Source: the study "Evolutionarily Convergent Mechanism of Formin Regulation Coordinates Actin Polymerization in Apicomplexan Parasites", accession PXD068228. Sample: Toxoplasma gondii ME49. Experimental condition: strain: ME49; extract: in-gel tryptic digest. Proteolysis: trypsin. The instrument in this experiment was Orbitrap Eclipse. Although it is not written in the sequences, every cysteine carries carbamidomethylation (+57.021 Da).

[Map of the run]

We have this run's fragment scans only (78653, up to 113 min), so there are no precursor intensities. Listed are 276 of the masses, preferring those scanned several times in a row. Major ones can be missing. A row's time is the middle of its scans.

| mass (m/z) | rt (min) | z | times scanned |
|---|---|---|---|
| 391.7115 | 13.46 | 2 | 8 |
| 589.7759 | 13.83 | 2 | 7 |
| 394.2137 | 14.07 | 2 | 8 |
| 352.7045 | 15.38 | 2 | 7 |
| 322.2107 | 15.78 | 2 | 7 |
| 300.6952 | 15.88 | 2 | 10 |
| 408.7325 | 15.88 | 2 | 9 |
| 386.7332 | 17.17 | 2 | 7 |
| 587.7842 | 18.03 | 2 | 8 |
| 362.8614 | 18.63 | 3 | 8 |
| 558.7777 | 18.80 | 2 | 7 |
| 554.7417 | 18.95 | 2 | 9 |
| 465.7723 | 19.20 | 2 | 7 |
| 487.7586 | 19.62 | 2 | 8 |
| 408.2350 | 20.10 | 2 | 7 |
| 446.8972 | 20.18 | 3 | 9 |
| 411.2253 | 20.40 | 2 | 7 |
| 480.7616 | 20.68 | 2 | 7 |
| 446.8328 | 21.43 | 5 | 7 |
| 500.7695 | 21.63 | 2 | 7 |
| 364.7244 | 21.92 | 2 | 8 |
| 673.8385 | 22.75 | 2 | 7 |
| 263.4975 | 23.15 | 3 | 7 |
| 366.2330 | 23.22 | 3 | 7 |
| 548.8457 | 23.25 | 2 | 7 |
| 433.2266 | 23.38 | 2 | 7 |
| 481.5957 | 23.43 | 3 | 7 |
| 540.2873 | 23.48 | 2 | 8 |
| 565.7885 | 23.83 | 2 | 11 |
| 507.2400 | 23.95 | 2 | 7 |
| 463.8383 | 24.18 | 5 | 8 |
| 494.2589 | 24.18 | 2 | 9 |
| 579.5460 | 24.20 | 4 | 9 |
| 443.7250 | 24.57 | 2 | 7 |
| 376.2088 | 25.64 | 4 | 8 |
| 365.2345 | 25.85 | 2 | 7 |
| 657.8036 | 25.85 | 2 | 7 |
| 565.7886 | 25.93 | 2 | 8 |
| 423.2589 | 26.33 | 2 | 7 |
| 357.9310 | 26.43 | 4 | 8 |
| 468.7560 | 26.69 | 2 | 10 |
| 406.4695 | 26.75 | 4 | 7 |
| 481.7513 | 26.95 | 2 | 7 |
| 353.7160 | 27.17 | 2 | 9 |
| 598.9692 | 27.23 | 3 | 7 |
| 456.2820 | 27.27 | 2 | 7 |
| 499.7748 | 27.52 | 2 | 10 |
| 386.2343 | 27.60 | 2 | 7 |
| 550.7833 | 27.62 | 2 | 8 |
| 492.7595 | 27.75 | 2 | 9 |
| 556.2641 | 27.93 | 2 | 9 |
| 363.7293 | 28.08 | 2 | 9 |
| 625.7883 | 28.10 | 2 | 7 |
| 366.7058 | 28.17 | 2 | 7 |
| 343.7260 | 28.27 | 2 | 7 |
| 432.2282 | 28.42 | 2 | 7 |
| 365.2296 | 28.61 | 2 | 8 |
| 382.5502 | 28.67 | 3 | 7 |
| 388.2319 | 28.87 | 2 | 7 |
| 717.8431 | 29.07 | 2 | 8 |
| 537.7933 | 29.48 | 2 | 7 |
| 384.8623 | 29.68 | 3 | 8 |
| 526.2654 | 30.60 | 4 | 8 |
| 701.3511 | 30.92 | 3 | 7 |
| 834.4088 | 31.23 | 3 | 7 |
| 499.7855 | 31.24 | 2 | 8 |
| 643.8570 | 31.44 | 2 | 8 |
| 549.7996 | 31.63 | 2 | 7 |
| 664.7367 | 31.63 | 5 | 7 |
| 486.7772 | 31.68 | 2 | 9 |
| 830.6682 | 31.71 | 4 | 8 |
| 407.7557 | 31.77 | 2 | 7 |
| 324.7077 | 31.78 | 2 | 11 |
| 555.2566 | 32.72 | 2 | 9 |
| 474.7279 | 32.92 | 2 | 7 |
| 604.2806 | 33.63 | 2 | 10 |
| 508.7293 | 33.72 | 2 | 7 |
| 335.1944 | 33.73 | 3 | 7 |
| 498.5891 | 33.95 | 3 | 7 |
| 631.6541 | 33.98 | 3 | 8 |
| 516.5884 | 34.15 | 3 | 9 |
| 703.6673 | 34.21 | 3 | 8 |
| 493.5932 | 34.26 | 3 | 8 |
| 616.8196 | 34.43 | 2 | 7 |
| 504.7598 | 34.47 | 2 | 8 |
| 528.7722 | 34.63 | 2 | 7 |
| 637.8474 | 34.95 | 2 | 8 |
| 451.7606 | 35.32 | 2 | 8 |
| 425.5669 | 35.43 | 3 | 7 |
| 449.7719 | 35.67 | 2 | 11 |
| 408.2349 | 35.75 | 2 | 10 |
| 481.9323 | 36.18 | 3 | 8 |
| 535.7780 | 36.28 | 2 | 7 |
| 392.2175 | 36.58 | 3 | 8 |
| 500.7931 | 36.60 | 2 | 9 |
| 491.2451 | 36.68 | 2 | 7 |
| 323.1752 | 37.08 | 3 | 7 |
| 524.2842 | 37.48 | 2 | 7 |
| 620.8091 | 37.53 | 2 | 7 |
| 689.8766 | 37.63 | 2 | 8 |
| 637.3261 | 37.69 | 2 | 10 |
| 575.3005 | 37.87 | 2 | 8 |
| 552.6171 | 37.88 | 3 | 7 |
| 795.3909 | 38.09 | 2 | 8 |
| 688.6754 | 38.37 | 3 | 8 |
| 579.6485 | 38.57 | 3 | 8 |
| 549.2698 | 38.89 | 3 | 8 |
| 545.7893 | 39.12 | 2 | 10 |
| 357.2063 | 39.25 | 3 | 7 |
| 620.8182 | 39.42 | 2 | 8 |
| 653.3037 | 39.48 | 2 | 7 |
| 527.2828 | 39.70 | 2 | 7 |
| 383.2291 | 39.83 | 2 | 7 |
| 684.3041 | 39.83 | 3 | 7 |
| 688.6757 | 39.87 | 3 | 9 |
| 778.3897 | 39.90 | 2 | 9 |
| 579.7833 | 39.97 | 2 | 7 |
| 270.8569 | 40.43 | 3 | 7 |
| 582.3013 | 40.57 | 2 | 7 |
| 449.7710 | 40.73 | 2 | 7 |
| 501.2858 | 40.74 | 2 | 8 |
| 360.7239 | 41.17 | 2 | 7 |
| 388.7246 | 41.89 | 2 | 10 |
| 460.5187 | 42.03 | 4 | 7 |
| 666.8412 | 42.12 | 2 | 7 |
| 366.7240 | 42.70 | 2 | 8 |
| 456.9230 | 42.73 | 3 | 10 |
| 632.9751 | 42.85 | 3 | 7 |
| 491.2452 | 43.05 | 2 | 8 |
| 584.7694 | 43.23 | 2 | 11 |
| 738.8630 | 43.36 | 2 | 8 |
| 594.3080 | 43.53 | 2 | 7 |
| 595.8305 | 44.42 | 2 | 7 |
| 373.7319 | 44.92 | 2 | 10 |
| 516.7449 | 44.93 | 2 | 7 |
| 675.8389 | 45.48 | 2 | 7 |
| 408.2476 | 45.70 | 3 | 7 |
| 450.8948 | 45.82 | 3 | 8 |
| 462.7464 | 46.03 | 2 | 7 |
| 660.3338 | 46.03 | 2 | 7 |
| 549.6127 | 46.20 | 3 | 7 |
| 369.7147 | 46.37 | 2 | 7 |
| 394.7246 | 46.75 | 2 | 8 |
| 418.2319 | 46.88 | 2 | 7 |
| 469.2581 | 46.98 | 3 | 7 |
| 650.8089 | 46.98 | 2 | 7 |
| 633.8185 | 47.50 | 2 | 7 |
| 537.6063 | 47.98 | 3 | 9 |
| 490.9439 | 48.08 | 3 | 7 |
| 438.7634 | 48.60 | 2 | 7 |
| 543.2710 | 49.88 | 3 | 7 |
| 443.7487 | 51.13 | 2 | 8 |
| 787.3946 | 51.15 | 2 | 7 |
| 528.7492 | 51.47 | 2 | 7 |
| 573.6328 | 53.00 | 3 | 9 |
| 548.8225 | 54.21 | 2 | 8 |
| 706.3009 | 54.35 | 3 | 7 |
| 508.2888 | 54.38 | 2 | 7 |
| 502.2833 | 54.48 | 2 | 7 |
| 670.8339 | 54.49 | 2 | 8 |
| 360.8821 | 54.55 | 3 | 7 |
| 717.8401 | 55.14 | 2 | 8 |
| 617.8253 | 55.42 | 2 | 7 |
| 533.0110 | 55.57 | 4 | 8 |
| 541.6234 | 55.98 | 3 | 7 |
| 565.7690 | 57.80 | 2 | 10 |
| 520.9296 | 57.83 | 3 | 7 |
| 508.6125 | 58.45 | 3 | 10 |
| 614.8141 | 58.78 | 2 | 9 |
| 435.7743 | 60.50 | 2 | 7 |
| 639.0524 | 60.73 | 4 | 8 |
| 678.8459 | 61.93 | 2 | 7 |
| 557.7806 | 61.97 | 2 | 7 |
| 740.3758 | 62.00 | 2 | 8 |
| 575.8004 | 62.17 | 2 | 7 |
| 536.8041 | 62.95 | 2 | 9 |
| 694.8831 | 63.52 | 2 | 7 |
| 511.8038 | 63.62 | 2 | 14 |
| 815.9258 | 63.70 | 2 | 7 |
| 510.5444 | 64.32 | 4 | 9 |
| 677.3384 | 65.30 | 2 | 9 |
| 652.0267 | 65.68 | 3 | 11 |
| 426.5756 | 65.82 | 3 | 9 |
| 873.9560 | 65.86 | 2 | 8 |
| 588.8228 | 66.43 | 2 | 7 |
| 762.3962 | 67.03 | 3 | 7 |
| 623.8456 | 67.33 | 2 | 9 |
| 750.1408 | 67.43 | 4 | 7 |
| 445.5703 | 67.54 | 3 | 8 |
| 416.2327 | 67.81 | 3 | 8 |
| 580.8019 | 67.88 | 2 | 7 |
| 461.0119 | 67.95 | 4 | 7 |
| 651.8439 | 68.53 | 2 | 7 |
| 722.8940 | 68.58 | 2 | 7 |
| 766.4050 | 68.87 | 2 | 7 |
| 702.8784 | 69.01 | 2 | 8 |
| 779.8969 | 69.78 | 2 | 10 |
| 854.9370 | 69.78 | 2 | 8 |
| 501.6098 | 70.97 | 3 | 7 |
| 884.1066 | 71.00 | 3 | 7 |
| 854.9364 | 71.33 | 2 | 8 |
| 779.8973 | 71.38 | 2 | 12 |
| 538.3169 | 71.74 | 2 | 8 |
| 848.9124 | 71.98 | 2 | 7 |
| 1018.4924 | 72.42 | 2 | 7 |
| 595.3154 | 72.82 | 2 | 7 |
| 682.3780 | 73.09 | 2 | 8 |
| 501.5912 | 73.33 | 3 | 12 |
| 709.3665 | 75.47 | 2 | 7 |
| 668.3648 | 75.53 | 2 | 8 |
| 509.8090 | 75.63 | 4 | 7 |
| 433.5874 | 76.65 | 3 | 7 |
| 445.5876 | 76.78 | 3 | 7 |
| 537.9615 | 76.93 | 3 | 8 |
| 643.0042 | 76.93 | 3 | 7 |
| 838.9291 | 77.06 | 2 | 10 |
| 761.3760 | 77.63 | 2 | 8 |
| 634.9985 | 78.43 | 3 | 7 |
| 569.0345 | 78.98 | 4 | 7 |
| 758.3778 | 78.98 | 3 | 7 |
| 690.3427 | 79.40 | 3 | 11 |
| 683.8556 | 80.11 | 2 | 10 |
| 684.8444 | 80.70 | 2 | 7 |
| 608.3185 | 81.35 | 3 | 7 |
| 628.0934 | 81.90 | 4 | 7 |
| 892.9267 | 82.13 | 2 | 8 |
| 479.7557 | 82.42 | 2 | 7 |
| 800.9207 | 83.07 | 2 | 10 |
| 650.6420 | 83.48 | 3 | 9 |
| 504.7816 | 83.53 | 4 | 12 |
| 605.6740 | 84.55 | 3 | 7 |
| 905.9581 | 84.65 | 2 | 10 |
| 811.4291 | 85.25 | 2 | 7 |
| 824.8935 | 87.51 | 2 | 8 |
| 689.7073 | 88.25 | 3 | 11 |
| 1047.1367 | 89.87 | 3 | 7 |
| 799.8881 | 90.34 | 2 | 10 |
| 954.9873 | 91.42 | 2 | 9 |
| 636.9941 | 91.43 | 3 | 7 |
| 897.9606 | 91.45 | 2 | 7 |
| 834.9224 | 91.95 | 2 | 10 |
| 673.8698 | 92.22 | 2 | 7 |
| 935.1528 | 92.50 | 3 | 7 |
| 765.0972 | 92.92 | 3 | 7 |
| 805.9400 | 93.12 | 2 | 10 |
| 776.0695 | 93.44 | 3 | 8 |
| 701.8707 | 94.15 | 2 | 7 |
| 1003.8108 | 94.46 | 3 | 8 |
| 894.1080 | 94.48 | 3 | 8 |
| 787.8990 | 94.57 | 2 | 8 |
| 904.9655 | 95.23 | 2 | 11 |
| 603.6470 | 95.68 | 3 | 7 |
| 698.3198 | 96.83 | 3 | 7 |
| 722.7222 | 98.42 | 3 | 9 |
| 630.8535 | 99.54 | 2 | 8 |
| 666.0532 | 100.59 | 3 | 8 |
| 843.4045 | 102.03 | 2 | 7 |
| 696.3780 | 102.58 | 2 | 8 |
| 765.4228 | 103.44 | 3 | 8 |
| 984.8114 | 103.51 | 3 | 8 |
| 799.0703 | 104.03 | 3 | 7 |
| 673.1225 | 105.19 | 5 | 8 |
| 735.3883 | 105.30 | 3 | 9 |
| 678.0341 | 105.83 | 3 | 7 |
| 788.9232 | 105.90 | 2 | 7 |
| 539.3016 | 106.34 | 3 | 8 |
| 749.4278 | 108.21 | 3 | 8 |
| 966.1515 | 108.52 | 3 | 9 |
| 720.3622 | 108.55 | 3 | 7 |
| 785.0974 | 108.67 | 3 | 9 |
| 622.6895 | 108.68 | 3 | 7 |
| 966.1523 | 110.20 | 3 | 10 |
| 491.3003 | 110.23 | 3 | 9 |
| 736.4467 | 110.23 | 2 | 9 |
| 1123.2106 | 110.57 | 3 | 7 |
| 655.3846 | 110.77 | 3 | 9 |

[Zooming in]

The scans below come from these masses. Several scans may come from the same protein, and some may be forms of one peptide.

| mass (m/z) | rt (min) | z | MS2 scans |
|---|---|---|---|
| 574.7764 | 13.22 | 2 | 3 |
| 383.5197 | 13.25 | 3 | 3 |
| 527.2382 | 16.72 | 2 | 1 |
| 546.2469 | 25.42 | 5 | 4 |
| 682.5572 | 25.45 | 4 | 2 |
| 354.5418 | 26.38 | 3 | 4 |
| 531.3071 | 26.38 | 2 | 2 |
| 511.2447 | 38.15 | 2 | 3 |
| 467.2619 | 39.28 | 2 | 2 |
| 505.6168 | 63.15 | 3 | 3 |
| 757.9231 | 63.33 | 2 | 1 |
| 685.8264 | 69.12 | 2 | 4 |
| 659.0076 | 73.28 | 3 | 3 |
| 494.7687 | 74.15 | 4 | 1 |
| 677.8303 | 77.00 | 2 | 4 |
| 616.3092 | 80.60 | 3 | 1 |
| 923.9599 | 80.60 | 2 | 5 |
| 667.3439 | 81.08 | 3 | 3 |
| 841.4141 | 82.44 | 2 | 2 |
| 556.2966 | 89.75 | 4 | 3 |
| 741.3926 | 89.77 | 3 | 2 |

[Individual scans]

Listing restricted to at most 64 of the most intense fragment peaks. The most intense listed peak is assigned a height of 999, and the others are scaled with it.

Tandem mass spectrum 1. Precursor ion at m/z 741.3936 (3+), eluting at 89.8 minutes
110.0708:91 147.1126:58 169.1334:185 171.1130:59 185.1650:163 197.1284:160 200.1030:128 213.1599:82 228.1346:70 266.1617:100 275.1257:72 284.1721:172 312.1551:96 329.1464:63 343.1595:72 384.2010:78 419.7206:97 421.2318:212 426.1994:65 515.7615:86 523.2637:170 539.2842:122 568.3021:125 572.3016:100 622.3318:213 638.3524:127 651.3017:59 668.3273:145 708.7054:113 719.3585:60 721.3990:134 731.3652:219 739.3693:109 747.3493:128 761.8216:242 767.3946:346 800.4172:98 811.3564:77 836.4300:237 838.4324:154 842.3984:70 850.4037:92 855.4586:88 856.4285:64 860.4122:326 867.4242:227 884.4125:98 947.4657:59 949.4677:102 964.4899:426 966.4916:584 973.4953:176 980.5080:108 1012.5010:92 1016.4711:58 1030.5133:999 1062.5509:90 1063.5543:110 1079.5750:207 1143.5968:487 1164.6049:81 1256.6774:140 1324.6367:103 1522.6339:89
Possible peptides:
  VPVDNLEAQIIGLEYFHHK - confident
Ions assigned: {"147.1126": "y1 +K", "284.1721": "y2 +H", "421.2318": "y3 +H", "568.3021": "y4 +F", "731.3652": "y5 +Y", "860.4122": "y6 +E", "973.4953": "y7 +L", "1030.5133": "y8 +G", "515.7615": "y8^2+", "1143.5968": "y9 +I", "572.3016": "y9^2+", "1256.6774": "y10 +I", "197.1284": "b2 +VP", "638.3524": "b6", "767.3946": "b7 +E", "838.4324": "b8 +A", "966.4916": "b9 +Q", "1079.5750": "b10 +I", "266.1617": "y2-H2O", "842.3984": "y6-H2O", "1012.5010": "y8-H2O", "949.4677": "b9-NH3", "1062.5509": "b10-NH3", "169.1334": "a2", "171.1130": "internal IG", "200.1030": "internal AQ", "228.1346": "internal NL", "275.1257": "internal HH", "312.1551": "internal PVD", "329.1464": "internal VDN", "343.1595": "internal DNL", "426.1994": "internal PVDN", "539.2842": "internal PVDNL", "668.3273": "internal PVDNLE", "110.0708": "imm(H)"}
Probably co-isolated: VITGSDVQVCTVQDVVSNFR (3+), giving b2 213.1599, y4 523.2637, y5 622.3318, y6 721.3990, b8 800.4172, y7 836.4300, y8 964.4899, y9 1063.5543, y10 1164.6049, y11 1324.6367

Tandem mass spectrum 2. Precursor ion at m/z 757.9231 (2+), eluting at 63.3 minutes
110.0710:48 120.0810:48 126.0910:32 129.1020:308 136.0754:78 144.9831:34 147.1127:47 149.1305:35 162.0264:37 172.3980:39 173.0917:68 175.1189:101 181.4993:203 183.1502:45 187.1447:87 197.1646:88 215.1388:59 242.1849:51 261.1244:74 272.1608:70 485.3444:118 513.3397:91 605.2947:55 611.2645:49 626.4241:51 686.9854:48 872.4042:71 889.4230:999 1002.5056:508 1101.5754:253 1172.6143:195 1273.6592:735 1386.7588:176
Possible peptides:
  KITAVIPYYGYAR - confident
Ions assigned: {"175.1189": "y1 +R", "889.4230": "y7", "1002.5056": "y8 +I", "1101.5754": "y9 +V", "1172.6143": "y10 +A", "1273.6592": "y11 +T", "242.1849": "b2 +KI", "513.3397": "b5 +TAV", "626.4241": "b6 +I", "485.3444": "a5", "173.0917": "internal TA", "187.1447": "internal IT-CO", "215.1388": "internal IT", "261.1244": "internal PY", "272.1608": "internal TAV", "136.0754": "imm(Y)"}

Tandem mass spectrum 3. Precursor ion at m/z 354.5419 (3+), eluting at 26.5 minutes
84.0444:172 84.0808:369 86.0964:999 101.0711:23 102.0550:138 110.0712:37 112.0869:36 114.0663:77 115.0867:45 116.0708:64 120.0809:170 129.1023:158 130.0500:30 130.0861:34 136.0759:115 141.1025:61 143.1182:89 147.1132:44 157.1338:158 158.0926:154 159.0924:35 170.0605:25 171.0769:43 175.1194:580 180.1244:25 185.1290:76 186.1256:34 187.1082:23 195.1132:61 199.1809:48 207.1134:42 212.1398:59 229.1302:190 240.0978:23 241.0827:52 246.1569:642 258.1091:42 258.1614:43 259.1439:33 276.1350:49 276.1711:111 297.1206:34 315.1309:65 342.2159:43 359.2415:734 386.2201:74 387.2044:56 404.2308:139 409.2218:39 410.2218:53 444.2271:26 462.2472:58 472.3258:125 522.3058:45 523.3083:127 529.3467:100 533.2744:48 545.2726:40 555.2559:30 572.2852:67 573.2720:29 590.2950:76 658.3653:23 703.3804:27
Possible peptides:
  KFQEGLIAR - confident
Ions assigned: {"175.1194": "y1 +R", "246.1569": "y2 +A", "359.2415": "y3 +I", "180.1244": "y3^2+", "472.3258": "y4 +L", "529.3467": "y5 +G", "276.1711": "b2 +KF", "404.2308": "b3 +Q", "533.2744": "b4 +E", "590.2950": "b5 +G", "703.3804": "b6 +L", "158.0926": "y1-NH3", "229.1302": "y2-NH3", "342.2159": "y3-NH3", "258.1614": "b2-H2O", "259.1439": "b2-NH3", "386.2201": "b3-H2O", "387.2044": "b3-NH3", "572.2852": "b5-H2O", "573.2720": "b5-NH3", "157.1338": "internal IA-CO", "185.1290": "internal IA", "240.0978": "internal QE-H2O", "258.1091": "internal QE", "276.1350": "internal FQ", "297.1206": "internal QEG-H2O", "315.1309": "internal QEG", "84.0444": "imm(E-H2O)", "84.0808": "imm(K-NH3)", "86.0964": "imm(L/I)", "101.0711": "imm(Q)", "102.0550": "imm(E)", "112.0869": "imm(R-NH3)", "120.0809": "imm(F)"}

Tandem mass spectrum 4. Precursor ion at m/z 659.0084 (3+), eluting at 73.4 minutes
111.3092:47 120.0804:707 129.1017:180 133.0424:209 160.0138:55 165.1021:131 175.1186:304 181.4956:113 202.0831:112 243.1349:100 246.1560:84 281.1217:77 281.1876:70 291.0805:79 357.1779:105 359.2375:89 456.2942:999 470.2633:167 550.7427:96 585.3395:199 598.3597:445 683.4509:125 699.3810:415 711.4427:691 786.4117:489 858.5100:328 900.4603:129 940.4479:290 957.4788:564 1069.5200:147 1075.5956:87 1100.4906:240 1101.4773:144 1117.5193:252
Possible peptides:
  KLGDALLFCGNSNEPLAR - confident
Ions assigned: {"175.1186": "y1 +R", "246.1560": "y2 +A", "359.2375": "y3 +L", "456.2942": "y4 +P", "585.3395": "y5 +E", "699.3810": "y6 +N", "786.4117": "y7 +S", "900.4603": "y8 +N", "957.4788": "y9 +G", "1117.5193": "y10 +C", "243.1349": "b5^2+", "598.3597": "b6 +L", "711.4427": "b7 +L", "858.5100": "b8 +F", "940.4479": "y9-NH3", "1100.4906": "y10-NH3", "550.7427": "y10-NH3^2+", "683.4509": "a7", "202.0831": "internal NS", "357.1779": "internal LGDA", "120.0804": "imm(F)", "133.0424": "imm(C(cam))"}

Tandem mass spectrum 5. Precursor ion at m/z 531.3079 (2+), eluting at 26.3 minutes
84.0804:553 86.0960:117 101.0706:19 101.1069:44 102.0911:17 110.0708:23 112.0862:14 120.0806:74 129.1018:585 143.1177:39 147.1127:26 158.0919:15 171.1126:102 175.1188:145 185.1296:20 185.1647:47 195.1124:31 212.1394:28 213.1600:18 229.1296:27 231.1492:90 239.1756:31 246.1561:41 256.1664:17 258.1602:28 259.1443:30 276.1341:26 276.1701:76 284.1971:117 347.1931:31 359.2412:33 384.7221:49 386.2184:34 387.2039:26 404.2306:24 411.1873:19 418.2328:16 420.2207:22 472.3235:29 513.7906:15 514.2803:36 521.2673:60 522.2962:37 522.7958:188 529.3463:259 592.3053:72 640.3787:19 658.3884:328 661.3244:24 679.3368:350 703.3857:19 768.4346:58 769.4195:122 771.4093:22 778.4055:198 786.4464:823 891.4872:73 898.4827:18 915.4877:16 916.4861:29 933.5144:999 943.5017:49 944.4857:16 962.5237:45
The same neutral mass as scan 3, in a different charge state and at about the same time. Shared peaks include that scan's b2, b3, y1, y2, y3, y4 and y5.
Possible peptides:
  KFQEGLIAR - confident
Ions assigned: {"175.1188": "y1 +R", "246.1561": "y2 +A", "359.2412": "y3 +I", "472.3235": "y4 +L", "529.3463": "y5 +G", "658.3884": "y6 +E", "786.4464": "y7 +Q", "933.5144": "y8 +F", "276.1701": "b2 +KF", "404.2306": "b3 +Q", "158.0919": "y1-NH3", "229.1296": "y2-NH3", "640.3787": "y6-H2O", "768.4346": "y7-H2O", "769.4195": "y7-NH3", "384.7221": "y7-H2O^2+", "916.4861": "y8-NH3", "258.1602": "b2-H2O", "259.1443": "b2-NH3", "386.2184": "b3-H2O", "387.2039": "b3-NH3", "101.1069": "a1", "522.7958": "p-NH3^2+", "143.1177": "internal GL-CO", "171.1126": "internal GL", "185.1296": "internal IA", "276.1341": "internal FQ", "284.1971": "internal GLI", "84.0804": "imm(K-NH3)", "86.0960": "imm(L/I)", "101.0706": "imm(Q)", "112.0862": "imm(R-NH3)", "120.0806": "imm(F)"}

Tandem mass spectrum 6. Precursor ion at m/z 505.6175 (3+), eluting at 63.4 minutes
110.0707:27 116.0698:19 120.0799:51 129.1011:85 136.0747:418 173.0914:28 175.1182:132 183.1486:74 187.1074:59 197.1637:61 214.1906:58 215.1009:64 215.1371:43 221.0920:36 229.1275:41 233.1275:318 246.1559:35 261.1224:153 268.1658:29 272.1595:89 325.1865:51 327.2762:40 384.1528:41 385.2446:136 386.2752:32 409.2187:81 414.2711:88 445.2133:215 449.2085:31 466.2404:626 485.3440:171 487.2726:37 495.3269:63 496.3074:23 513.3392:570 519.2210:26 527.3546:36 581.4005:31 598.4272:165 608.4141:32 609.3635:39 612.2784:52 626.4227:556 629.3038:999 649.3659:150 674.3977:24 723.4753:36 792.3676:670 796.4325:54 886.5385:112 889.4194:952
Same neutral mass as scan 2, in a different charge state and at about the same time. Recurring here: scan 2's b5, b6, y1 and y7.
Possible peptides:
  KITAVIPYYGYAR - confident
Ions assigned: {"175.1182": "y1 +R", "246.1559": "y2 +A", "409.2187": "y3 +Y", "466.2404": "y4 +G", "629.3038": "y5 +Y", "792.3676": "y6 +Y", "889.4194": "y7 +P", "445.2133": "y7^2+", "414.2711": "b4", "513.3392": "b5 +V", "626.4227": "b6 +I", "723.4753": "b7 +P", "886.5385": "b8 +Y", "229.1275": "y2-NH3", "612.2784": "y5-NH3", "495.3269": "b5-H2O", "496.3074": "b5-NH3", "608.4141": "b6-H2O", "214.1906": "a2", "386.2752": "a4", "485.3440": "a5", "598.4272": "a6", "173.0914": "internal TA", "215.1371": "internal IT", "221.0920": "internal YG", "233.1275": "internal PY-CO", "261.1224": "internal PY", "272.1595": "internal TAV", "384.1528": "internal YYG", "385.2446": "internal ITAV", "136.0747": "imm(Y)"}

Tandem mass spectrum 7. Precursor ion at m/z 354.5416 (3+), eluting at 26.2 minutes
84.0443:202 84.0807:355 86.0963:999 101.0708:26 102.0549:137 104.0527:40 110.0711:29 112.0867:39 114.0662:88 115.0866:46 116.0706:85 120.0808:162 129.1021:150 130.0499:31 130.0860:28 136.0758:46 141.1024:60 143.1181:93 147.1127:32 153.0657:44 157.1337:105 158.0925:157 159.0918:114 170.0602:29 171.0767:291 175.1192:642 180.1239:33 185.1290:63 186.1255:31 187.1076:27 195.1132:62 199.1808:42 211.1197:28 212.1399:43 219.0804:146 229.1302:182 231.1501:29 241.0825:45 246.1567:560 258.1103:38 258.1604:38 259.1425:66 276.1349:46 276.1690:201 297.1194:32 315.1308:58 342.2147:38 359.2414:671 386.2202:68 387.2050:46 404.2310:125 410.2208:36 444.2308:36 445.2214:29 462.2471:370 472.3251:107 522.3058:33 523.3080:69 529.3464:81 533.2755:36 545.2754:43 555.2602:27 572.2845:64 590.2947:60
The same precursor as scan 3 and at about the same time. Shared peaks include scan 3's b4, b5, y1, y2, y3, y3^2+, y4 and y5.
Possible peptides:
  KFQEGLIAR - confident
Ions assigned: {"175.1192": "y1 +R", "246.1567": "y2 +A", "359.2414": "y3 +I", "180.1239": "y3^2+", "472.3251": "y4 +L", "529.3464": "y5 +G", "276.1690": "b2 +KF", "404.2310": "b3 +Q", "533.2755": "b4 +E", "590.2947": "b5 +G", "158.0925": "y1-NH3", "229.1302": "y2-NH3", "342.2147": "y3-NH3", "258.1604": "b2-H2O", "259.1425": "b2-NH3", "386.2202": "b3-H2O", "387.2050": "b3-NH3", "572.2845": "b5-H2O", "157.1337": "internal IA-CO", "185.1290": "internal IA", "258.1103": "internal QE", "276.1349": "internal FQ", "297.1194": "internal QEG-H2O", "315.1308": "internal QEG", "84.0443": "imm(E-H2O)", "84.0807": "imm(K-NH3)", "86.0963": "imm(L/I)", "101.0708": "imm(Q)", "102.0549": "imm(E)", "112.0867": "imm(R-NH3)", "120.0808": "imm(F)"}

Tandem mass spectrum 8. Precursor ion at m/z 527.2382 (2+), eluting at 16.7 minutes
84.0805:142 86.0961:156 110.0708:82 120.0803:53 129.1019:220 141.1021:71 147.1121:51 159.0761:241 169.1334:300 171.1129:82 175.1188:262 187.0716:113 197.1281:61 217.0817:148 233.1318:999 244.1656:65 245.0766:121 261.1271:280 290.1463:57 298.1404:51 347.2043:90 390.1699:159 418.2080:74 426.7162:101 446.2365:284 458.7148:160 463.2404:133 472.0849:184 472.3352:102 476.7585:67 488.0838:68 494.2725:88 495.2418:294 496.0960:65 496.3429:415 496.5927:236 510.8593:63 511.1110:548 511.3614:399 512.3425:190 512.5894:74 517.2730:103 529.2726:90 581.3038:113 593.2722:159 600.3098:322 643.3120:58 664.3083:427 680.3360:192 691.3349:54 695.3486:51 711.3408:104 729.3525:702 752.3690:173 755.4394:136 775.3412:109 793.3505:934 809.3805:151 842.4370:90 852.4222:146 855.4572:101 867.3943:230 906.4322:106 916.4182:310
Possible peptides:
  M(+15.99)IEAM(+15.99)GVDR - confident
Ions assigned: {"175.1188": "y1 +R", "290.1463": "y2 +D", "446.2365": "y4 +GV", "593.2722": "y5 +M(+15.99)", "664.3083": "y6 +A", "793.3505": "y7 +E", "906.4322": "y8 +I", "261.1271": "b2 +M(+15.99)I", "390.1699": "b3 +E", "529.2726": "y5-CH4SO", "600.3098": "y6-CH4SO", "729.3525": "y7-CH4SO", "775.3412": "y7-H2O", "842.4370": "y8-CH4SO", "197.1281": "b2-CH4SO", "233.1318": "a2", "495.2418": "p-CH4SO^2+", "86.0961": "imm(L/I)"}

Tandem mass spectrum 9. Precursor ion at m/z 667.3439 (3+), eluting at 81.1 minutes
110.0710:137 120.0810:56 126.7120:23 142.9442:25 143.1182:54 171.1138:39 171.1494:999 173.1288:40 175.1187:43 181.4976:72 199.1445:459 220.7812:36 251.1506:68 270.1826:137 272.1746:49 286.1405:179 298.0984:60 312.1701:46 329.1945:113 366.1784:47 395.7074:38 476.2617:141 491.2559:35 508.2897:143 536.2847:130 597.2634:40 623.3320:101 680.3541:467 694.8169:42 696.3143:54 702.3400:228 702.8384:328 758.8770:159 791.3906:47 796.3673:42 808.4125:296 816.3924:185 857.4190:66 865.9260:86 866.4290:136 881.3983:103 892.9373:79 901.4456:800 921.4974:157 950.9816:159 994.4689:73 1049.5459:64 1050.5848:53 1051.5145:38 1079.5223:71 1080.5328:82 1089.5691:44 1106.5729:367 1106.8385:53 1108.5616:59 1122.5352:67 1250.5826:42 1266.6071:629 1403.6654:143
Possible peptides:
  VVAVDLHCGQIQGFFGPR - confident
Ions assigned: {"175.1187": "y1 +R", "272.1746": "y2 +P", "329.1945": "y3 +G", "476.2617": "y4 +F", "623.3320": "y5 +F", "312.1701": "y5^2+", "680.3541": "y6 +G", "808.4125": "y7 +Q", "921.4974": "y8 +I", "1049.5459": "y9 +Q", "1106.5729": "y10 +G", "1266.6071": "y11 +C", "1403.6654": "y12 +H", "702.3400": "y12^2+", "758.8770": "y13^2+ +L", "816.3924": "y14^2+ +D", "865.9260": "y15^2+ +V", "901.4456": "y16^2+ +A", "950.9816": "y17^2+ +V", "199.1445": "b2 +VV", "270.1826": "b3 +A", "1079.5223": "b10", "791.3906": "y7-NH3", "857.4190": "y15-NH3^2+", "892.9373": "y16-NH3^2+", "171.1494": "a2", "143.1182": "internal VA-CO", "171.1138": "internal VA", "251.1506": "internal LH", "286.1405": "internal AVD", "298.0984": "internal HC", "366.1784": "internal DLH", "110.0710": "imm(H)", "120.0810": "imm(F)", "702.8384": "y12^2+ isotope", "866.4290": "y15^2+ isotope", "1080.5328": "b10 isotope"}

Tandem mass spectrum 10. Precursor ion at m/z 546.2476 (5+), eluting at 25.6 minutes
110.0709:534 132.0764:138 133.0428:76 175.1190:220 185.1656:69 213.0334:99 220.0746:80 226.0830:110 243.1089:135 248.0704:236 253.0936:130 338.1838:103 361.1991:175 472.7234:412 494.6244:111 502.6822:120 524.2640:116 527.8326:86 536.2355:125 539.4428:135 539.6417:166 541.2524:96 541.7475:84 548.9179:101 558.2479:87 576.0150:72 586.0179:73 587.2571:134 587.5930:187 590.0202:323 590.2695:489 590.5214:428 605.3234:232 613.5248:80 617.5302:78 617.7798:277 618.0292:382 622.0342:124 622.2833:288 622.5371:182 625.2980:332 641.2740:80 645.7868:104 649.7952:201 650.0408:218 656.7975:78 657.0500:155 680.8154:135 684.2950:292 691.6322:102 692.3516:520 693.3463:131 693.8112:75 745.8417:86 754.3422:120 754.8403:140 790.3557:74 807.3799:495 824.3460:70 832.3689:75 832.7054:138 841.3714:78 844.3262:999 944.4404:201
Possible peptides:
  NQQGARPTDDHEEPAHHDSPFWR - confident
Ions assigned: {"175.1190": "y1 +R", "361.1991": "y2 +W", "605.3234": "y4 +PF", "692.3516": "y5 +S", "807.3799": "y6 +D", "944.4404": "y7 +H", "472.7234": "y7^2+", "541.2524": "y8^2+ +H", "625.2980": "y10^2+ +PA", "754.3422": "y12^2+ +EE", "548.9179": "y13^3+ +H", "587.2571": "y14^3+ +D", "691.6322": "y17^3+ +PTD", "243.1089": "b2 +NQ", "790.3557": "y6-NH3", "680.8154": "y11-H2O^2+", "226.0830": "b2-NH3", "110.0709": "imm(H)", "587.5930": "y14^3+ isotope", "754.8403": "y12^2+ isotope"}

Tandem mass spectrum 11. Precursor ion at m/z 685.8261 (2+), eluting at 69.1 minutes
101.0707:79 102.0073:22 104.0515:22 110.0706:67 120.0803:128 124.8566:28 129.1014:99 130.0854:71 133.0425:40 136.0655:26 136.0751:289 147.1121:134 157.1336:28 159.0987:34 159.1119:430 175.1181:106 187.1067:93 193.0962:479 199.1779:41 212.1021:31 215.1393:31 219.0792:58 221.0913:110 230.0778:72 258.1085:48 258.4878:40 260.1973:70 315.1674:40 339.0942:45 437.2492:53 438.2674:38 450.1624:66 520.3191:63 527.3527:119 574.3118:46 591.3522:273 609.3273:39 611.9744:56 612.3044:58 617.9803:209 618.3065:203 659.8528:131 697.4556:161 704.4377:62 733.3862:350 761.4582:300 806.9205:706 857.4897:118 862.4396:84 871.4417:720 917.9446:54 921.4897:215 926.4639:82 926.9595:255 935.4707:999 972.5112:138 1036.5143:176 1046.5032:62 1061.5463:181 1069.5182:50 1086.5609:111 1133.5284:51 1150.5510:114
Possible peptides:
  GYNDCGIAM(+15.99)LIK - confident
Ions assigned: {"147.1121": "y1 +K", "260.1973": "y2 +I", "520.3191": "y4 +M(+15.99)L", "591.3522": "y5 +A", "704.4377": "y6 +I", "761.4582": "y7 +G", "921.4897": "y8 +C", "1036.5143": "y9 +D", "1150.5510": "y10 +N", "221.0913": "b2 +GY", "450.1624": "b4 +ND", "129.1014": "y1-H2O", "130.0854": "y1-NH3", "527.3527": "y5-CH4SO", "697.4556": "y7-CH4SO", "857.4897": "y8-CH4SO", "972.5112": "y9-CH4SO", "1086.5609": "y10-CH4SO", "1133.5284": "y10-NH3", "193.0962": "a2", "104.0515": "imm(M)", "133.0425": "imm(C(cam))", "136.0751": "imm(Y)"}
Probably co-isolated: SVQEFFTRPINYHVYR (3+), giving y1 175.1181, b2 187.1067, b3 315.1674, y3 437.2492, y4 574.3118, y8 1061.5463

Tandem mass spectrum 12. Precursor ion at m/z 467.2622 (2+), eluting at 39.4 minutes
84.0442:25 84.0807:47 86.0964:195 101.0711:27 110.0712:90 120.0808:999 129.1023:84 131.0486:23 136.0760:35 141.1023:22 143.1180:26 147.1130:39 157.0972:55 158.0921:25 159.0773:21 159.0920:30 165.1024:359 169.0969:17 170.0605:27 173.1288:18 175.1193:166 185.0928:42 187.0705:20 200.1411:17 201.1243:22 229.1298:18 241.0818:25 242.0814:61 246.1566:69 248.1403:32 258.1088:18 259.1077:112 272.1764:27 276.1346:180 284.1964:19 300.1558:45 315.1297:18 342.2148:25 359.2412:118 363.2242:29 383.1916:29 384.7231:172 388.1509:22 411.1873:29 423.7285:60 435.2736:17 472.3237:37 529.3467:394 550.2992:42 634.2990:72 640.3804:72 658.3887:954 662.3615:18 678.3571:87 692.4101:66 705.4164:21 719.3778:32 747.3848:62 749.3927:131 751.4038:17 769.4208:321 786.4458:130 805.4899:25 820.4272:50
Compared with scan 5, this peptide measures about 128.09 Da lighter. The peaks in common include scan 5's y1, y2, y3, y4, y5, y6 and y7. Moved by the same mass: scan 5's b3 to 276.1346 (b2 here).
Possible peptides:
  FQEGLIAR - confident
Ions assigned: {"175.1193": "y1 +R", "246.1566": "y2 +A", "359.2412": "y3 +I", "472.3237": "y4 +L", "529.3467": "y5 +G", "658.3887": "y6 +E", "786.4458": "y7 +Q", "276.1346": "b2 +FQ", "158.0921": "y1-NH3", "229.1298": "y2-NH3", "342.2148": "y3-NH3", "640.3804": "y6-H2O", "769.4208": "y7-NH3", "384.7231": "y7-H2O^2+", "259.1077": "b2-NH3", "388.1509": "b3-NH3", "248.1403": "a2", "159.0773": "internal EG-CO", "187.0705": "internal EG", "258.1088": "internal QE", "284.1964": "internal GLI", "300.1558": "internal EGL", "315.1297": "internal QEG", "84.0442": "imm(E-H2O)", "86.0964": "imm(L/I)", "101.0711": "imm(Q)", "120.0808": "imm(F)"}

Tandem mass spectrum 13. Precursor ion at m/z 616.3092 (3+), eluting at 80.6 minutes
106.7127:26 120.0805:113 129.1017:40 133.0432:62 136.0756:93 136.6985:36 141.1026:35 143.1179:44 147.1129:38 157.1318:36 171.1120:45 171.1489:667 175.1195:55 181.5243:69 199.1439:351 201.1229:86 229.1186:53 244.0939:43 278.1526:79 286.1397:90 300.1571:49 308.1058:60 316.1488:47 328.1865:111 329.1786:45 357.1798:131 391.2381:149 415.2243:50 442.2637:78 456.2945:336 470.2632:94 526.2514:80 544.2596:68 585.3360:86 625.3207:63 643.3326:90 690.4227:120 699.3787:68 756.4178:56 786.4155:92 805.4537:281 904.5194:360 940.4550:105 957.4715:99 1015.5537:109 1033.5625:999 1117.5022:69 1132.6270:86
Relative to scan 4, this peptide measures about 128.10 Da lighter. Shared peaks include scan 4's y1, y4, y5, y6, y7, y9 and y10. Shifted by that mass: scan 4's b6 to 470.2632 (b5 here).
Possible peptides:
  LGDALLFCGNSNEPLAR - confident
Ions assigned: {"175.1195": "y1 +R", "456.2945": "y4 +PLA", "585.3360": "y5 +E", "699.3787": "y6 +N", "786.4155": "y7 +S", "957.4715": "y9 +GN", "1117.5022": "y10 +C", "171.1120": "b2 +LG", "286.1397": "b3 +D", "357.1798": "b4 +A", "470.2632": "b5 +L", "940.4550": "y9-NH3", "143.1179": "a2", "442.2637": "a5", "244.0939": "internal GDA", "300.1571": "internal DAL", "120.0805": "imm(F)", "133.0432": "imm(C(cam))"}
Probably co-isolated: VVEVDSLVLMK (2+), giving y1 147.1129, b2 199.1439, y2 278.1526, b3 328.1865, y3 391.2381, y6 690.4227, y7 805.4537, y8 904.5194, y9 1033.5625, y10 1132.6270

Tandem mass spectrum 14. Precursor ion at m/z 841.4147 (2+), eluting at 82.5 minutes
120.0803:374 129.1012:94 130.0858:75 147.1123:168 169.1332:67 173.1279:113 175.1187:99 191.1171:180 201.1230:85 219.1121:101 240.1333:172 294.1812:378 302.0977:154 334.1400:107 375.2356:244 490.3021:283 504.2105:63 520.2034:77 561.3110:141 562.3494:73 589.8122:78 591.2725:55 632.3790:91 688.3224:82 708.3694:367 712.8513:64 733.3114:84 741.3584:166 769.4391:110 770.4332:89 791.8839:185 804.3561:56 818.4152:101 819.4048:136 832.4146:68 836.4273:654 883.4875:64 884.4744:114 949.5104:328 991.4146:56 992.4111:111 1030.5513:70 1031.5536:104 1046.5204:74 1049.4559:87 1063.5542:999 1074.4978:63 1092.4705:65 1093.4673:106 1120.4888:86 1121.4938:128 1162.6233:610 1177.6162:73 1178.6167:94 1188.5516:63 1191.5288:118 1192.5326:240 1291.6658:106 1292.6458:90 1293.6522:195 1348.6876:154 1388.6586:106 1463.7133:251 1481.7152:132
Possible peptides:
  FADGEVNIQFADSLR - confident
Ions assigned: {"175.1187": "y1 +R", "375.2356": "y3 +SL", "708.3694": "y6 +FAD", "836.4273": "y7 +Q", "949.5104": "y8 +I", "1063.5542": "y9 +N", "1162.6233": "y10 +V", "1291.6658": "y11 +E", "1348.6876": "y12 +G", "1463.7133": "y13 +D", "219.1121": "b2 +FA", "334.1400": "b3 +D", "520.2034": "b5 +GE", "733.3114": "b7 +VN", "818.4152": "y7-H2O", "819.4048": "y7-NH3", "1046.5204": "y9-NH3", "191.1171": "a2", "832.4146": "p-H2O^2+", "302.0977": "internal DGE", "120.0803": "imm(F)"}
Probably co-isolated: VTGMDFFNHAAPVFK (2+), giving y1 147.1123, b2 201.1230, y2 294.1812, y4 490.3021, b5 504.2105, y6 632.3790, y7 769.4391, y9 1030.5513, b9 1049.4559, b10 1120.4888, y10 1177.6162, b11 1191.5288, y11 1292.6458

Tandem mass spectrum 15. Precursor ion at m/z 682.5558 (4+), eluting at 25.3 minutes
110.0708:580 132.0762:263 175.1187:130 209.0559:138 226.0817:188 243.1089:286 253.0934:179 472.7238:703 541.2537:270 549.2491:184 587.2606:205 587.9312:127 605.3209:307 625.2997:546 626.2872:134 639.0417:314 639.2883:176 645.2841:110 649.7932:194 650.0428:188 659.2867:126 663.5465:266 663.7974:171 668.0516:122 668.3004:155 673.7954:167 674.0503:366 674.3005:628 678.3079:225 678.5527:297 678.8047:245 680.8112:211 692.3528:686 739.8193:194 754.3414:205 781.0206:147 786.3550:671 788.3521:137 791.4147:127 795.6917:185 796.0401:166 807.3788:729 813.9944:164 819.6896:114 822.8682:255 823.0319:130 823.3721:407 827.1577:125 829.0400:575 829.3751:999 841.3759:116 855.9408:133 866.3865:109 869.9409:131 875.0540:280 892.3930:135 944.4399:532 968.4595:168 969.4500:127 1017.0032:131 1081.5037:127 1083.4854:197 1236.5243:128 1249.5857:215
Same neutral mass as scan 10, at another charge and at about the same time. Shared peaks include that scan's y5, y6, y7, y7^2+, y8^2+, y10^2+, y12^2+ and y14^3+.
Possible peptides:
  NQQGARPTDDHEEPAHHDSPFWR - confident
Ions assigned: {"175.1187": "y1 +R", "605.3209": "y4 +PFW", "692.3528": "y5 +S", "807.3788": "y6 +D", "944.4399": "y7 +H", "472.7238": "y7^2+", "1081.5037": "y8 +H", "541.2537": "y8^2+", "1249.5857": "y10 +PA", "625.2997": "y10^2+", "754.3414": "y12^2+ +EE", "822.8682": "y13^2+ +H", "587.2606": "y14^3+ +D", "659.2867": "y16^3+ +TD", "786.3550": "y20^3+", "829.0400": "y21^3+ +Q", "243.1089": "b2 +NQ", "968.4595": "b9", "1083.4854": "b10 +D", "739.8193": "b13^2+ +HEE", "788.3521": "b14^2+ +P", "892.3930": "b16^2+ +AH", "680.8112": "y11-H2O^2+", "226.0817": "b2-NH3", "678.3079": "p-NH3^4+", "253.0934": "internal DH", "110.0708": "imm(H)", "678.5527": "p-NH3^4+ isotope", "678.8047": "p-NH3^4+ 2nd isotope", "823.3721": "y13^2+ isotope", "829.3751": "y21^3+ isotope"}

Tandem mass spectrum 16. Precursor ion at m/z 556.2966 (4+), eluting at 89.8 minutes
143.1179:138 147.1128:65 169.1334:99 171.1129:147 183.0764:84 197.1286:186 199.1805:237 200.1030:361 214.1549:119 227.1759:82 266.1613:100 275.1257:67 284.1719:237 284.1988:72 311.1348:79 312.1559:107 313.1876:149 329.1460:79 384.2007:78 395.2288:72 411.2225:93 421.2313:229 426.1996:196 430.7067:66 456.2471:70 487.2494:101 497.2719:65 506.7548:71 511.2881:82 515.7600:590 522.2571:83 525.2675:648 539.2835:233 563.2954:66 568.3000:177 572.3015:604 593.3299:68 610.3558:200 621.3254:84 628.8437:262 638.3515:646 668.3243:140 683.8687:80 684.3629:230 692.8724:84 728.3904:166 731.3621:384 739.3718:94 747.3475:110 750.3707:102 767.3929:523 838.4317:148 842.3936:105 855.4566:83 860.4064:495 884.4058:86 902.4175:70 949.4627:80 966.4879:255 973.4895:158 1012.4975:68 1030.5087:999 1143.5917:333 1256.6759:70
Same neutral mass as scan 1, in a different charge state and at about the same time. Shared peaks include scan 1's y5, y6, y7, y8, y8^2+, y9, y9^2+ and y10.
Possible peptides:
  VPVDNLEAQIIGLEYFHHK - fairly confident
Ions assigned: {"147.1128": "y1 +K", "284.1719": "y2 +H", "421.2313": "y3 +H", "568.3000": "y4 +F", "731.3621": "y5 +Y", "860.4064": "y6 +E", "430.7067": "y6^2+", "973.4895": "y7 +L", "487.2494": "y7^2+", "1030.5087": "y8 +G", "515.7600": "y8^2+", "1143.5917": "y9 +I", "572.3015": "y9^2+", "1256.6759": "y10 +I", "628.8437": "y10^2+", "692.8724": "y11^2+ +Q", "728.3904": "y12^2+ +A", "197.1286": "b2 +VP", "411.2225": "b4 +VD", "525.2675": "b5 +N", "638.3515": "b6 +L", "767.3929": "b7 +E", "838.4317": "b8 +A", "966.4879": "b9 +Q", "266.1613": "y2-H2O", "842.3936": "y6-H2O", "1012.4975": "y8-H2O", "506.7548": "y8-H2O^2+", "563.2954": "y9-H2O^2+", "683.8687": "y11-H2O^2+", "684.3629": "y11-NH3^2+", "621.3254": "b6-NH3", "750.3707": "b7-NH3", "949.4627": "b9-NH3", "169.1334": "a2", "497.2719": "a5", "610.3558": "a6", "143.1179": "internal IG-CO", "171.1129": "internal IG", "199.1805": "internal II-CO", "200.1030": "internal AQ", "227.1759": "internal II", "275.1257": "internal HH", "284.1988": "internal IIG", "312.1559": "internal PVD", "313.1876": "internal AQI", "329.1460": "internal VDN", "426.1996": "internal PVDN", "539.2835": "internal PVDNL", "668.3243": "internal PVDNLE"}

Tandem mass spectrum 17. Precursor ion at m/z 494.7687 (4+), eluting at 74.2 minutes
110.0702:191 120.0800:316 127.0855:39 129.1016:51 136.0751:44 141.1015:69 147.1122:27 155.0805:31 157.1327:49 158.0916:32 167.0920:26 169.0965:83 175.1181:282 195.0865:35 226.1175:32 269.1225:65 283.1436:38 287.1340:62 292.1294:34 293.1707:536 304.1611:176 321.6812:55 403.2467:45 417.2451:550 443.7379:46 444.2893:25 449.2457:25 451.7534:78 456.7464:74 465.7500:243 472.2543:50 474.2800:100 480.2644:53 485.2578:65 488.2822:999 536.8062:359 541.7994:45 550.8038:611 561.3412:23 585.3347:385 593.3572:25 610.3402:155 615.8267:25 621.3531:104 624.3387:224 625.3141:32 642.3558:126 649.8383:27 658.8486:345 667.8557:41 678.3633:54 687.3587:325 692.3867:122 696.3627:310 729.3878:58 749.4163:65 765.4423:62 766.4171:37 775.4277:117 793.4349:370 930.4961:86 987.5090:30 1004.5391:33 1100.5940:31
Possible peptides:
  RVFAFATHGLFSGPAIER - confident
Ions assigned: {"175.1181": "y1 +R", "304.1611": "y2 +E", "417.2451": "y3 +I", "488.2822": "y4 +A", "585.3347": "y5 +P", "293.1707": "y5^2+", "642.3558": "y6 +G", "321.6812": "y6^2+", "729.3878": "y7 +S", "403.2467": "b3 +RVF", "474.2800": "b4 +A", "621.3531": "b5 +F", "692.3867": "b6 +A", "793.4349": "b7 +T", "930.4961": "b8 +H", "465.7500": "b8^2+", "987.5090": "b9 +G", "1100.5940": "b10 +L", "550.8038": "b10^2+", "624.3387": "b11^2+ +F", "667.8557": "b12^2+ +S", "696.3627": "b13^2+ +G", "158.0916": "y1-NH3", "287.1340": "y2-NH3", "120.0800": "b2-NH3^2+", "775.4277": "b7-H2O", "456.7464": "b8-H2O^2+", "485.2578": "b9-H2O^2+", "541.7994": "b10-H2O^2+", "615.8267": "b11-NH3^2+", "658.8486": "b12-H2O^2+", "687.3587": "b13-H2O^2+", "593.3572": "a5", "765.4423": "a7", "127.0855": "internal GP-CO", "141.1015": "internal PA-CO", "155.0805": "internal GP", "167.0920": "internal HG-CO", "169.0965": "internal PA", "195.0865": "internal HG", "226.1175": "internal GPA", "292.1294": "internal FSG", "110.0702": "imm(H)"}

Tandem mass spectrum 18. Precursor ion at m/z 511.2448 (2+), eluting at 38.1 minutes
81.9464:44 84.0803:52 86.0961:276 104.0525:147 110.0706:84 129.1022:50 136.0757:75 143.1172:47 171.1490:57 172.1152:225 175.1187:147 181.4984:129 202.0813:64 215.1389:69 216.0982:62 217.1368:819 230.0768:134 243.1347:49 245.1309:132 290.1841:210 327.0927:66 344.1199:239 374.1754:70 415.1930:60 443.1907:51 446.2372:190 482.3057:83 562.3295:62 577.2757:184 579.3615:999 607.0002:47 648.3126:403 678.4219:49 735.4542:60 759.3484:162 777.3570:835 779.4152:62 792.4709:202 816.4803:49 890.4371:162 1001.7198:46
Possible peptides:
  MIEAMGVDR - confident
Ions assigned: {"175.1187": "y1 +R", "446.2372": "y4 +GVD", "577.2757": "y5 +M", "648.3126": "y6 +A", "777.3570": "y7 +E", "890.4371": "y8 +I", "245.1309": "b2 +MI", "374.1754": "b3 +E", "759.3484": "y7-H2O", "217.1368": "a2", "215.1389": "internal IE-CO", "243.1347": "internal IE", "86.0961": "imm(L/I)", "104.0525": "imm(M)"}
Probably co-isolated: NDGGVPPLPR (2+), giving b2 230.0768, b4 344.1199, b5 443.1907, y4 482.3057, y5 579.3615, y7 735.4542, y8 792.4709

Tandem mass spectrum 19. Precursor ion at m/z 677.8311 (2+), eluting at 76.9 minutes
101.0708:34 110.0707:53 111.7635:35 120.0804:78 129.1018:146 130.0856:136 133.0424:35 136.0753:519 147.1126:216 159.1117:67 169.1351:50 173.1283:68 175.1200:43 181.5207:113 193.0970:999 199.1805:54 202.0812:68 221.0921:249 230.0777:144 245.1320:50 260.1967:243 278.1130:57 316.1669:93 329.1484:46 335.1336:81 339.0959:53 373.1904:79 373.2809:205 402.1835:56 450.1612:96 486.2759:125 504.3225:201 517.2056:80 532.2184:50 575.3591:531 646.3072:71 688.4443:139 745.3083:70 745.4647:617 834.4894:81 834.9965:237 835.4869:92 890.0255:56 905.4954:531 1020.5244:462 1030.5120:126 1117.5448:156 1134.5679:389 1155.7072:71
Against scan 11, the neutral mass is about 15.99 Da lighter. Recurring here: that scan's b2, b4, y1 and y2. Moved by the same mass: scan 11's y4 to 504.3225, y5 to 575.3591, y6 to 688.4443, y7 to 745.4647, y8 to 905.4954.
Possible peptides:
  GYNDCGIAMLIK - confident
Ions assigned: {"147.1126": "y1 +K", "260.1967": "y2 +I", "373.2809": "y3 +L", "504.3225": "y4 +M", "575.3591": "y5 +A", "688.4443": "y6 +I", "745.4647": "y7 +G", "905.4954": "y8 +C", "1020.5244": "y9 +D", "1134.5679": "y10 +N", "221.0921": "b2 +GY", "335.1336": "b3 +N", "450.1612": "b4 +D", "129.1018": "y1-H2O", "130.0856": "y1-NH3", "1117.5448": "y10-NH3", "193.0970": "a2", "202.0812": "internal ND-CO", "230.0777": "internal ND", "245.1320": "internal ML", "278.1130": "internal YN", "316.1669": "internal IAM", "373.1904": "internal GIAM", "402.1835": "internal CGIA", "133.0424": "imm(C(cam))", "136.0753": "imm(Y)"}

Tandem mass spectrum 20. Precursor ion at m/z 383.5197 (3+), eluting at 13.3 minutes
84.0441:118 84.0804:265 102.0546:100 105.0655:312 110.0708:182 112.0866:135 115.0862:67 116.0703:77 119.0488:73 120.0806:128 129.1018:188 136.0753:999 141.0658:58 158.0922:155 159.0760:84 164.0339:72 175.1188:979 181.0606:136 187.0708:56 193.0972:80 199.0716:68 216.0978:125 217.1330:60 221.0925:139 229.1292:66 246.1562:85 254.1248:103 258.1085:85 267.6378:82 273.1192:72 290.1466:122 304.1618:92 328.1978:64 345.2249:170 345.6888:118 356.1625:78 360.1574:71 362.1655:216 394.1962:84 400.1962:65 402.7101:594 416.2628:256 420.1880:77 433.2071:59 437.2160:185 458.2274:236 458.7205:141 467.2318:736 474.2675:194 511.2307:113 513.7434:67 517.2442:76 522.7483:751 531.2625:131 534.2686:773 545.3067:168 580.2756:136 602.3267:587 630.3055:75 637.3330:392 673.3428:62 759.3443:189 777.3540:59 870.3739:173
Possible peptides:
  SQENRPFDR - confident
Ions assigned: {"175.1188": "y1 +R", "290.1466": "y2 +D", "437.2160": "y3 +F", "534.2686": "y4 +P", "267.6378": "y4^2+", "345.6888": "y5^2+ +R", "402.7101": "y6^2+ +N", "467.2318": "y7^2+ +E", "531.2625": "y8^2+ +Q", "216.0978": "b2 +SQ", "158.0922": "y1-NH3", "273.1192": "y2-NH3", "420.1880": "y3-NH3", "517.2442": "y4-NH3", "673.3428": "y5-NH3", "394.1962": "y6-NH3^2+", "458.2274": "y7-H2O^2+", "458.7205": "y7-NH3^2+", "522.7483": "y8-NH3^2+", "199.0716": "b2-NH3", "258.1085": "internal QE", "360.1574": "internal PFD", "400.1962": "internal ENR", "84.0441": "imm(E-H2O)", "102.0546": "imm(E)", "112.0866": "imm(R-NH3)", "120.0806": "imm(F)"}

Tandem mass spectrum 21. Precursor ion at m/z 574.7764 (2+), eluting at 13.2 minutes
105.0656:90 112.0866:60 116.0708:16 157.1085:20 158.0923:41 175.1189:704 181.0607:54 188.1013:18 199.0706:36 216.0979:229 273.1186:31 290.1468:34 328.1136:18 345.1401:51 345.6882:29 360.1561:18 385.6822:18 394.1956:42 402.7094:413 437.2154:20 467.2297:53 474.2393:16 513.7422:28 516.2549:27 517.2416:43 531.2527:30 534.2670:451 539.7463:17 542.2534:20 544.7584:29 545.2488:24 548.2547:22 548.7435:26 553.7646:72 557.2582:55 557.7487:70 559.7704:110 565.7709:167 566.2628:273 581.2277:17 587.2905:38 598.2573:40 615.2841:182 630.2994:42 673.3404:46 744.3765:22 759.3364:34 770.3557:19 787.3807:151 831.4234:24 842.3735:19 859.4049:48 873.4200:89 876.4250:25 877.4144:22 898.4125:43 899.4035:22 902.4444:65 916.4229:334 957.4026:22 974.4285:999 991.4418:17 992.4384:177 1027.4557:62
The same neutral mass as scan 20, in a different charge state and at about the same time. The peaks in common include that scan's b2, y1, y2, y3, y4, y5^2+, y6^2+ and y7^2+.
Possible peptides:
  SQENRPFDR - confident
Ions assigned: {"175.1189": "y1 +R", "290.1468": "y2 +D", "437.2154": "y3 +F", "534.2670": "y4 +P", "345.6882": "y5^2+ +R", "402.7094": "y6^2+ +N", "467.2297": "y7^2+ +E", "216.0979": "b2 +SQ", "345.1401": "b3 +E", "615.2841": "b5 +NR", "859.4049": "b7 +PF", "974.4285": "b8 +D", "157.1085": "y1-H2O", "158.0923": "y1-NH3", "273.1186": "y2-NH3", "516.2549": "y4-H2O", "517.2416": "y4-NH3", "673.3404": "y5-NH3", "787.3807": "y6-NH3", "394.1956": "y6-NH3^2+", "916.4229": "y7-NH3", "199.0706": "b2-NH3", "328.1136": "b3-NH3", "598.2573": "b5-NH3", "842.3735": "b7-NH3", "957.4026": "b8-NH3", "188.1013": "a2", "587.2905": "a5", "565.7709": "p-H2O^2+", "566.2628": "p-NH3^2+", "360.1561": "internal PFD", "112.0866": "imm(R-NH3)"}

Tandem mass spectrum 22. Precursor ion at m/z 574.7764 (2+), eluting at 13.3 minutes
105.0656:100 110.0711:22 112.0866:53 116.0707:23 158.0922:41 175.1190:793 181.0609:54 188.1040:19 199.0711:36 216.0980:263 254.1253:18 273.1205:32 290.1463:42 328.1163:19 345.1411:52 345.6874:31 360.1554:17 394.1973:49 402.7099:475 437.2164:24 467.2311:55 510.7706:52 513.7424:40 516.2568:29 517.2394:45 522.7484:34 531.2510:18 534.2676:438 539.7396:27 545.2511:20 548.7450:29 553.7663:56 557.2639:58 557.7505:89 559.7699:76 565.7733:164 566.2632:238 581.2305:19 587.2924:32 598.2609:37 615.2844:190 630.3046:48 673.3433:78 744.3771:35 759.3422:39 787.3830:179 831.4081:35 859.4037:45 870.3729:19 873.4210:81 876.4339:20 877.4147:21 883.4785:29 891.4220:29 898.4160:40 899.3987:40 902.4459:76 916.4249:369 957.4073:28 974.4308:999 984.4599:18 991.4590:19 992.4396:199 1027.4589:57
The same precursor as scan 21 and at about the same time. Recurring here: scan 21's b8, y1, y2, y3, y4, y5^2+, y6^2+ and y7^2+.
Possible peptides:
  SQENRPFDR - confident
Ions assigned: {"175.1190": "y1 +R", "290.1463": "y2 +D", "437.2164": "y3 +F", "534.2676": "y4 +P", "345.6874": "y5^2+ +R", "402.7099": "y6^2+ +N", "467.2311": "y7^2+ +E", "216.0980": "b2 +SQ", "345.1411": "b3 +E", "615.2844": "b5 +NR", "859.4037": "b7 +PF", "974.4308": "b8 +D", "158.0922": "y1-NH3", "273.1205": "y2-NH3", "516.2568": "y4-H2O", "517.2394": "y4-NH3", "673.3433": "y5-NH3", "787.3830": "y6-NH3", "394.1973": "y6-NH3^2+", "916.4249": "y7-NH3", "522.7484": "y8-NH3^2+", "199.0711": "b2-NH3", "328.1163": "b3-NH3", "598.2609": "b5-NH3", "957.4073": "b8-NH3", "188.1040": "a2", "587.2924": "a5", "831.4081": "a7", "565.7733": "p-H2O^2+", "566.2632": "p-NH3^2+", "360.1554": "internal PFD", "112.0866": "imm(R-NH3)"}

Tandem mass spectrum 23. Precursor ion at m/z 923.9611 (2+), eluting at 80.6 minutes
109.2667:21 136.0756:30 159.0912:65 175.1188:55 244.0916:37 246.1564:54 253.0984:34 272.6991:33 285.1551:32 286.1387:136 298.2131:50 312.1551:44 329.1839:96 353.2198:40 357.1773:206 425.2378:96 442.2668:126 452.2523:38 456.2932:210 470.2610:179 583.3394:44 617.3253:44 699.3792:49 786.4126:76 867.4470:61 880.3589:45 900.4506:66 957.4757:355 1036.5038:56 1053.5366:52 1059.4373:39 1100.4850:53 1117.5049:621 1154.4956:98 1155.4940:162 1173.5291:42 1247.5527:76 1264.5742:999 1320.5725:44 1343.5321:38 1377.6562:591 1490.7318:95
Same neutral mass as scan 13, at another charge and at about the same time. Shared peaks include scan 13's b4, b5, y1, y4, y6, y7, y9 and y10.
Possible peptides:
  LGDALLFCGNSNEPLAR - confident
Ions assigned: {"175.1188": "y1 +R", "246.1564": "y2 +A", "456.2932": "y4 +PL", "699.3792": "y6 +NE", "786.4126": "y7 +S", "900.4506": "y8 +N", "957.4757": "y9 +G", "1117.5049": "y10 +C", "1264.5742": "y11 +F", "1377.6562": "y12 +L", "1490.7318": "y13 +L", "286.1387": "b3 +LGD", "357.1773": "b4 +A", "470.2610": "b5 +L", "583.3394": "b6 +L", "1100.4850": "y10-NH3", "1247.5527": "y11-NH3", "452.2523": "b5-H2O", "329.1839": "a4", "442.2668": "a5", "244.0916": "internal NE", "298.2131": "internal ALL"}

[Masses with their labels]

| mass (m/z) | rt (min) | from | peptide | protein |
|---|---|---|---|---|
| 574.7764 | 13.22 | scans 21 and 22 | SQENRPFDR | ribose-phosphate diphosphokinase (S8F5K6) |
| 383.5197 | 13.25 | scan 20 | SQENRPFDR | ribose-phosphate diphosphokinase (S8F5K6) |
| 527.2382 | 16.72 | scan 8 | M(+15.99)IEAM(+15.99)GVDR | ribose-phosphate diphosphokinase (S8F5K6) |
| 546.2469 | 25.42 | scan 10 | NQQGARPTDDHEEPAHHDSPFWR | ribose-phosphate diphosphokinase (S8F5K6) |
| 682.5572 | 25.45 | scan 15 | NQQGARPTDDHEEPAHHDSPFWR | ribose-phosphate diphosphokinase (S8F5K6) |
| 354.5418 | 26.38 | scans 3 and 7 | KFQEGLIAR | ribose-phosphate diphosphokinase (S8F5K6) |
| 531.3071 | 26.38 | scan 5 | KFQEGLIAR | ribose-phosphate diphosphokinase (S8F5K6) |
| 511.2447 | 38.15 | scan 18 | MIEAMGVDR | ribose-phosphate diphosphokinase (S8F5K6) |
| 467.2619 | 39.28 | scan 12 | FQEGLIAR | ribose-phosphate diphosphokinase (S8F5K6) |
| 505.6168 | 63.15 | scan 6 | KITAVIPYYGYAR | ribose-phosphate diphosphokinase (S8F5K6) |
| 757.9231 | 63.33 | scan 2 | KITAVIPYYGYAR | ribose-phosphate diphosphokinase (S8F5K6) |
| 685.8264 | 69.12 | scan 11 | GYNDCGIAM(+15.99)LIK | ribose-phosphate diphosphokinase (S8F5K6) |
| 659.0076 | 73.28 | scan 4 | KLGDALLFCGNSNEPLAR | ribose-phosphate diphosphokinase (S8F5K6) |
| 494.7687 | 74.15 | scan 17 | RVFAFATHGLFSGPAIER | ribose-phosphate diphosphokinase (S8F5K6) |
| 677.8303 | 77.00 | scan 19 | GYNDCGIAMLIK | ribose-phosphate diphosphokinase (S8F5K6) |
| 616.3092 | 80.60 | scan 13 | LGDALLFCGNSNEPLAR | ribose-phosphate diphosphokinase (S8F5K6) |
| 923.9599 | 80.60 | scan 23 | LGDALLFCGNSNEPLAR | ribose-phosphate diphosphokinase (S8F5K6) |
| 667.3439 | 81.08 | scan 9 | VVAVDLHCGQIQGFFGPR | ribose-phosphate diphosphokinase (S8F5K6) |
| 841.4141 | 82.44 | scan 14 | FADGEVNIQFADSLR | ribose-phosphate diphosphokinase (S8F5K6) |
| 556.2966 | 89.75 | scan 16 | VPVDNLEAQIIGLEYFHHK | ribose-phosphate diphosphokinase (S8F5K6) |
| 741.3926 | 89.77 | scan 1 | VPVDNLEAQIIGLEYFHHK | ribose-phosphate diphosphokinase (S8F5K6) |

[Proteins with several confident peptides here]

- Scans 1, 2, 3, 4, 5, 6, 7, 8, 9, 10, 11, 12, 13, 14, 15, 16, 17, 18, 19, 20, 21, 22 and 23: 13 peptides of ribose-phosphate diphosphokinase (TGME49_220100, S8F5K6). These scans cover residues 202-251, 269-283, 318-330, 349-394, 414-434 and 483-500 of its 557 residues.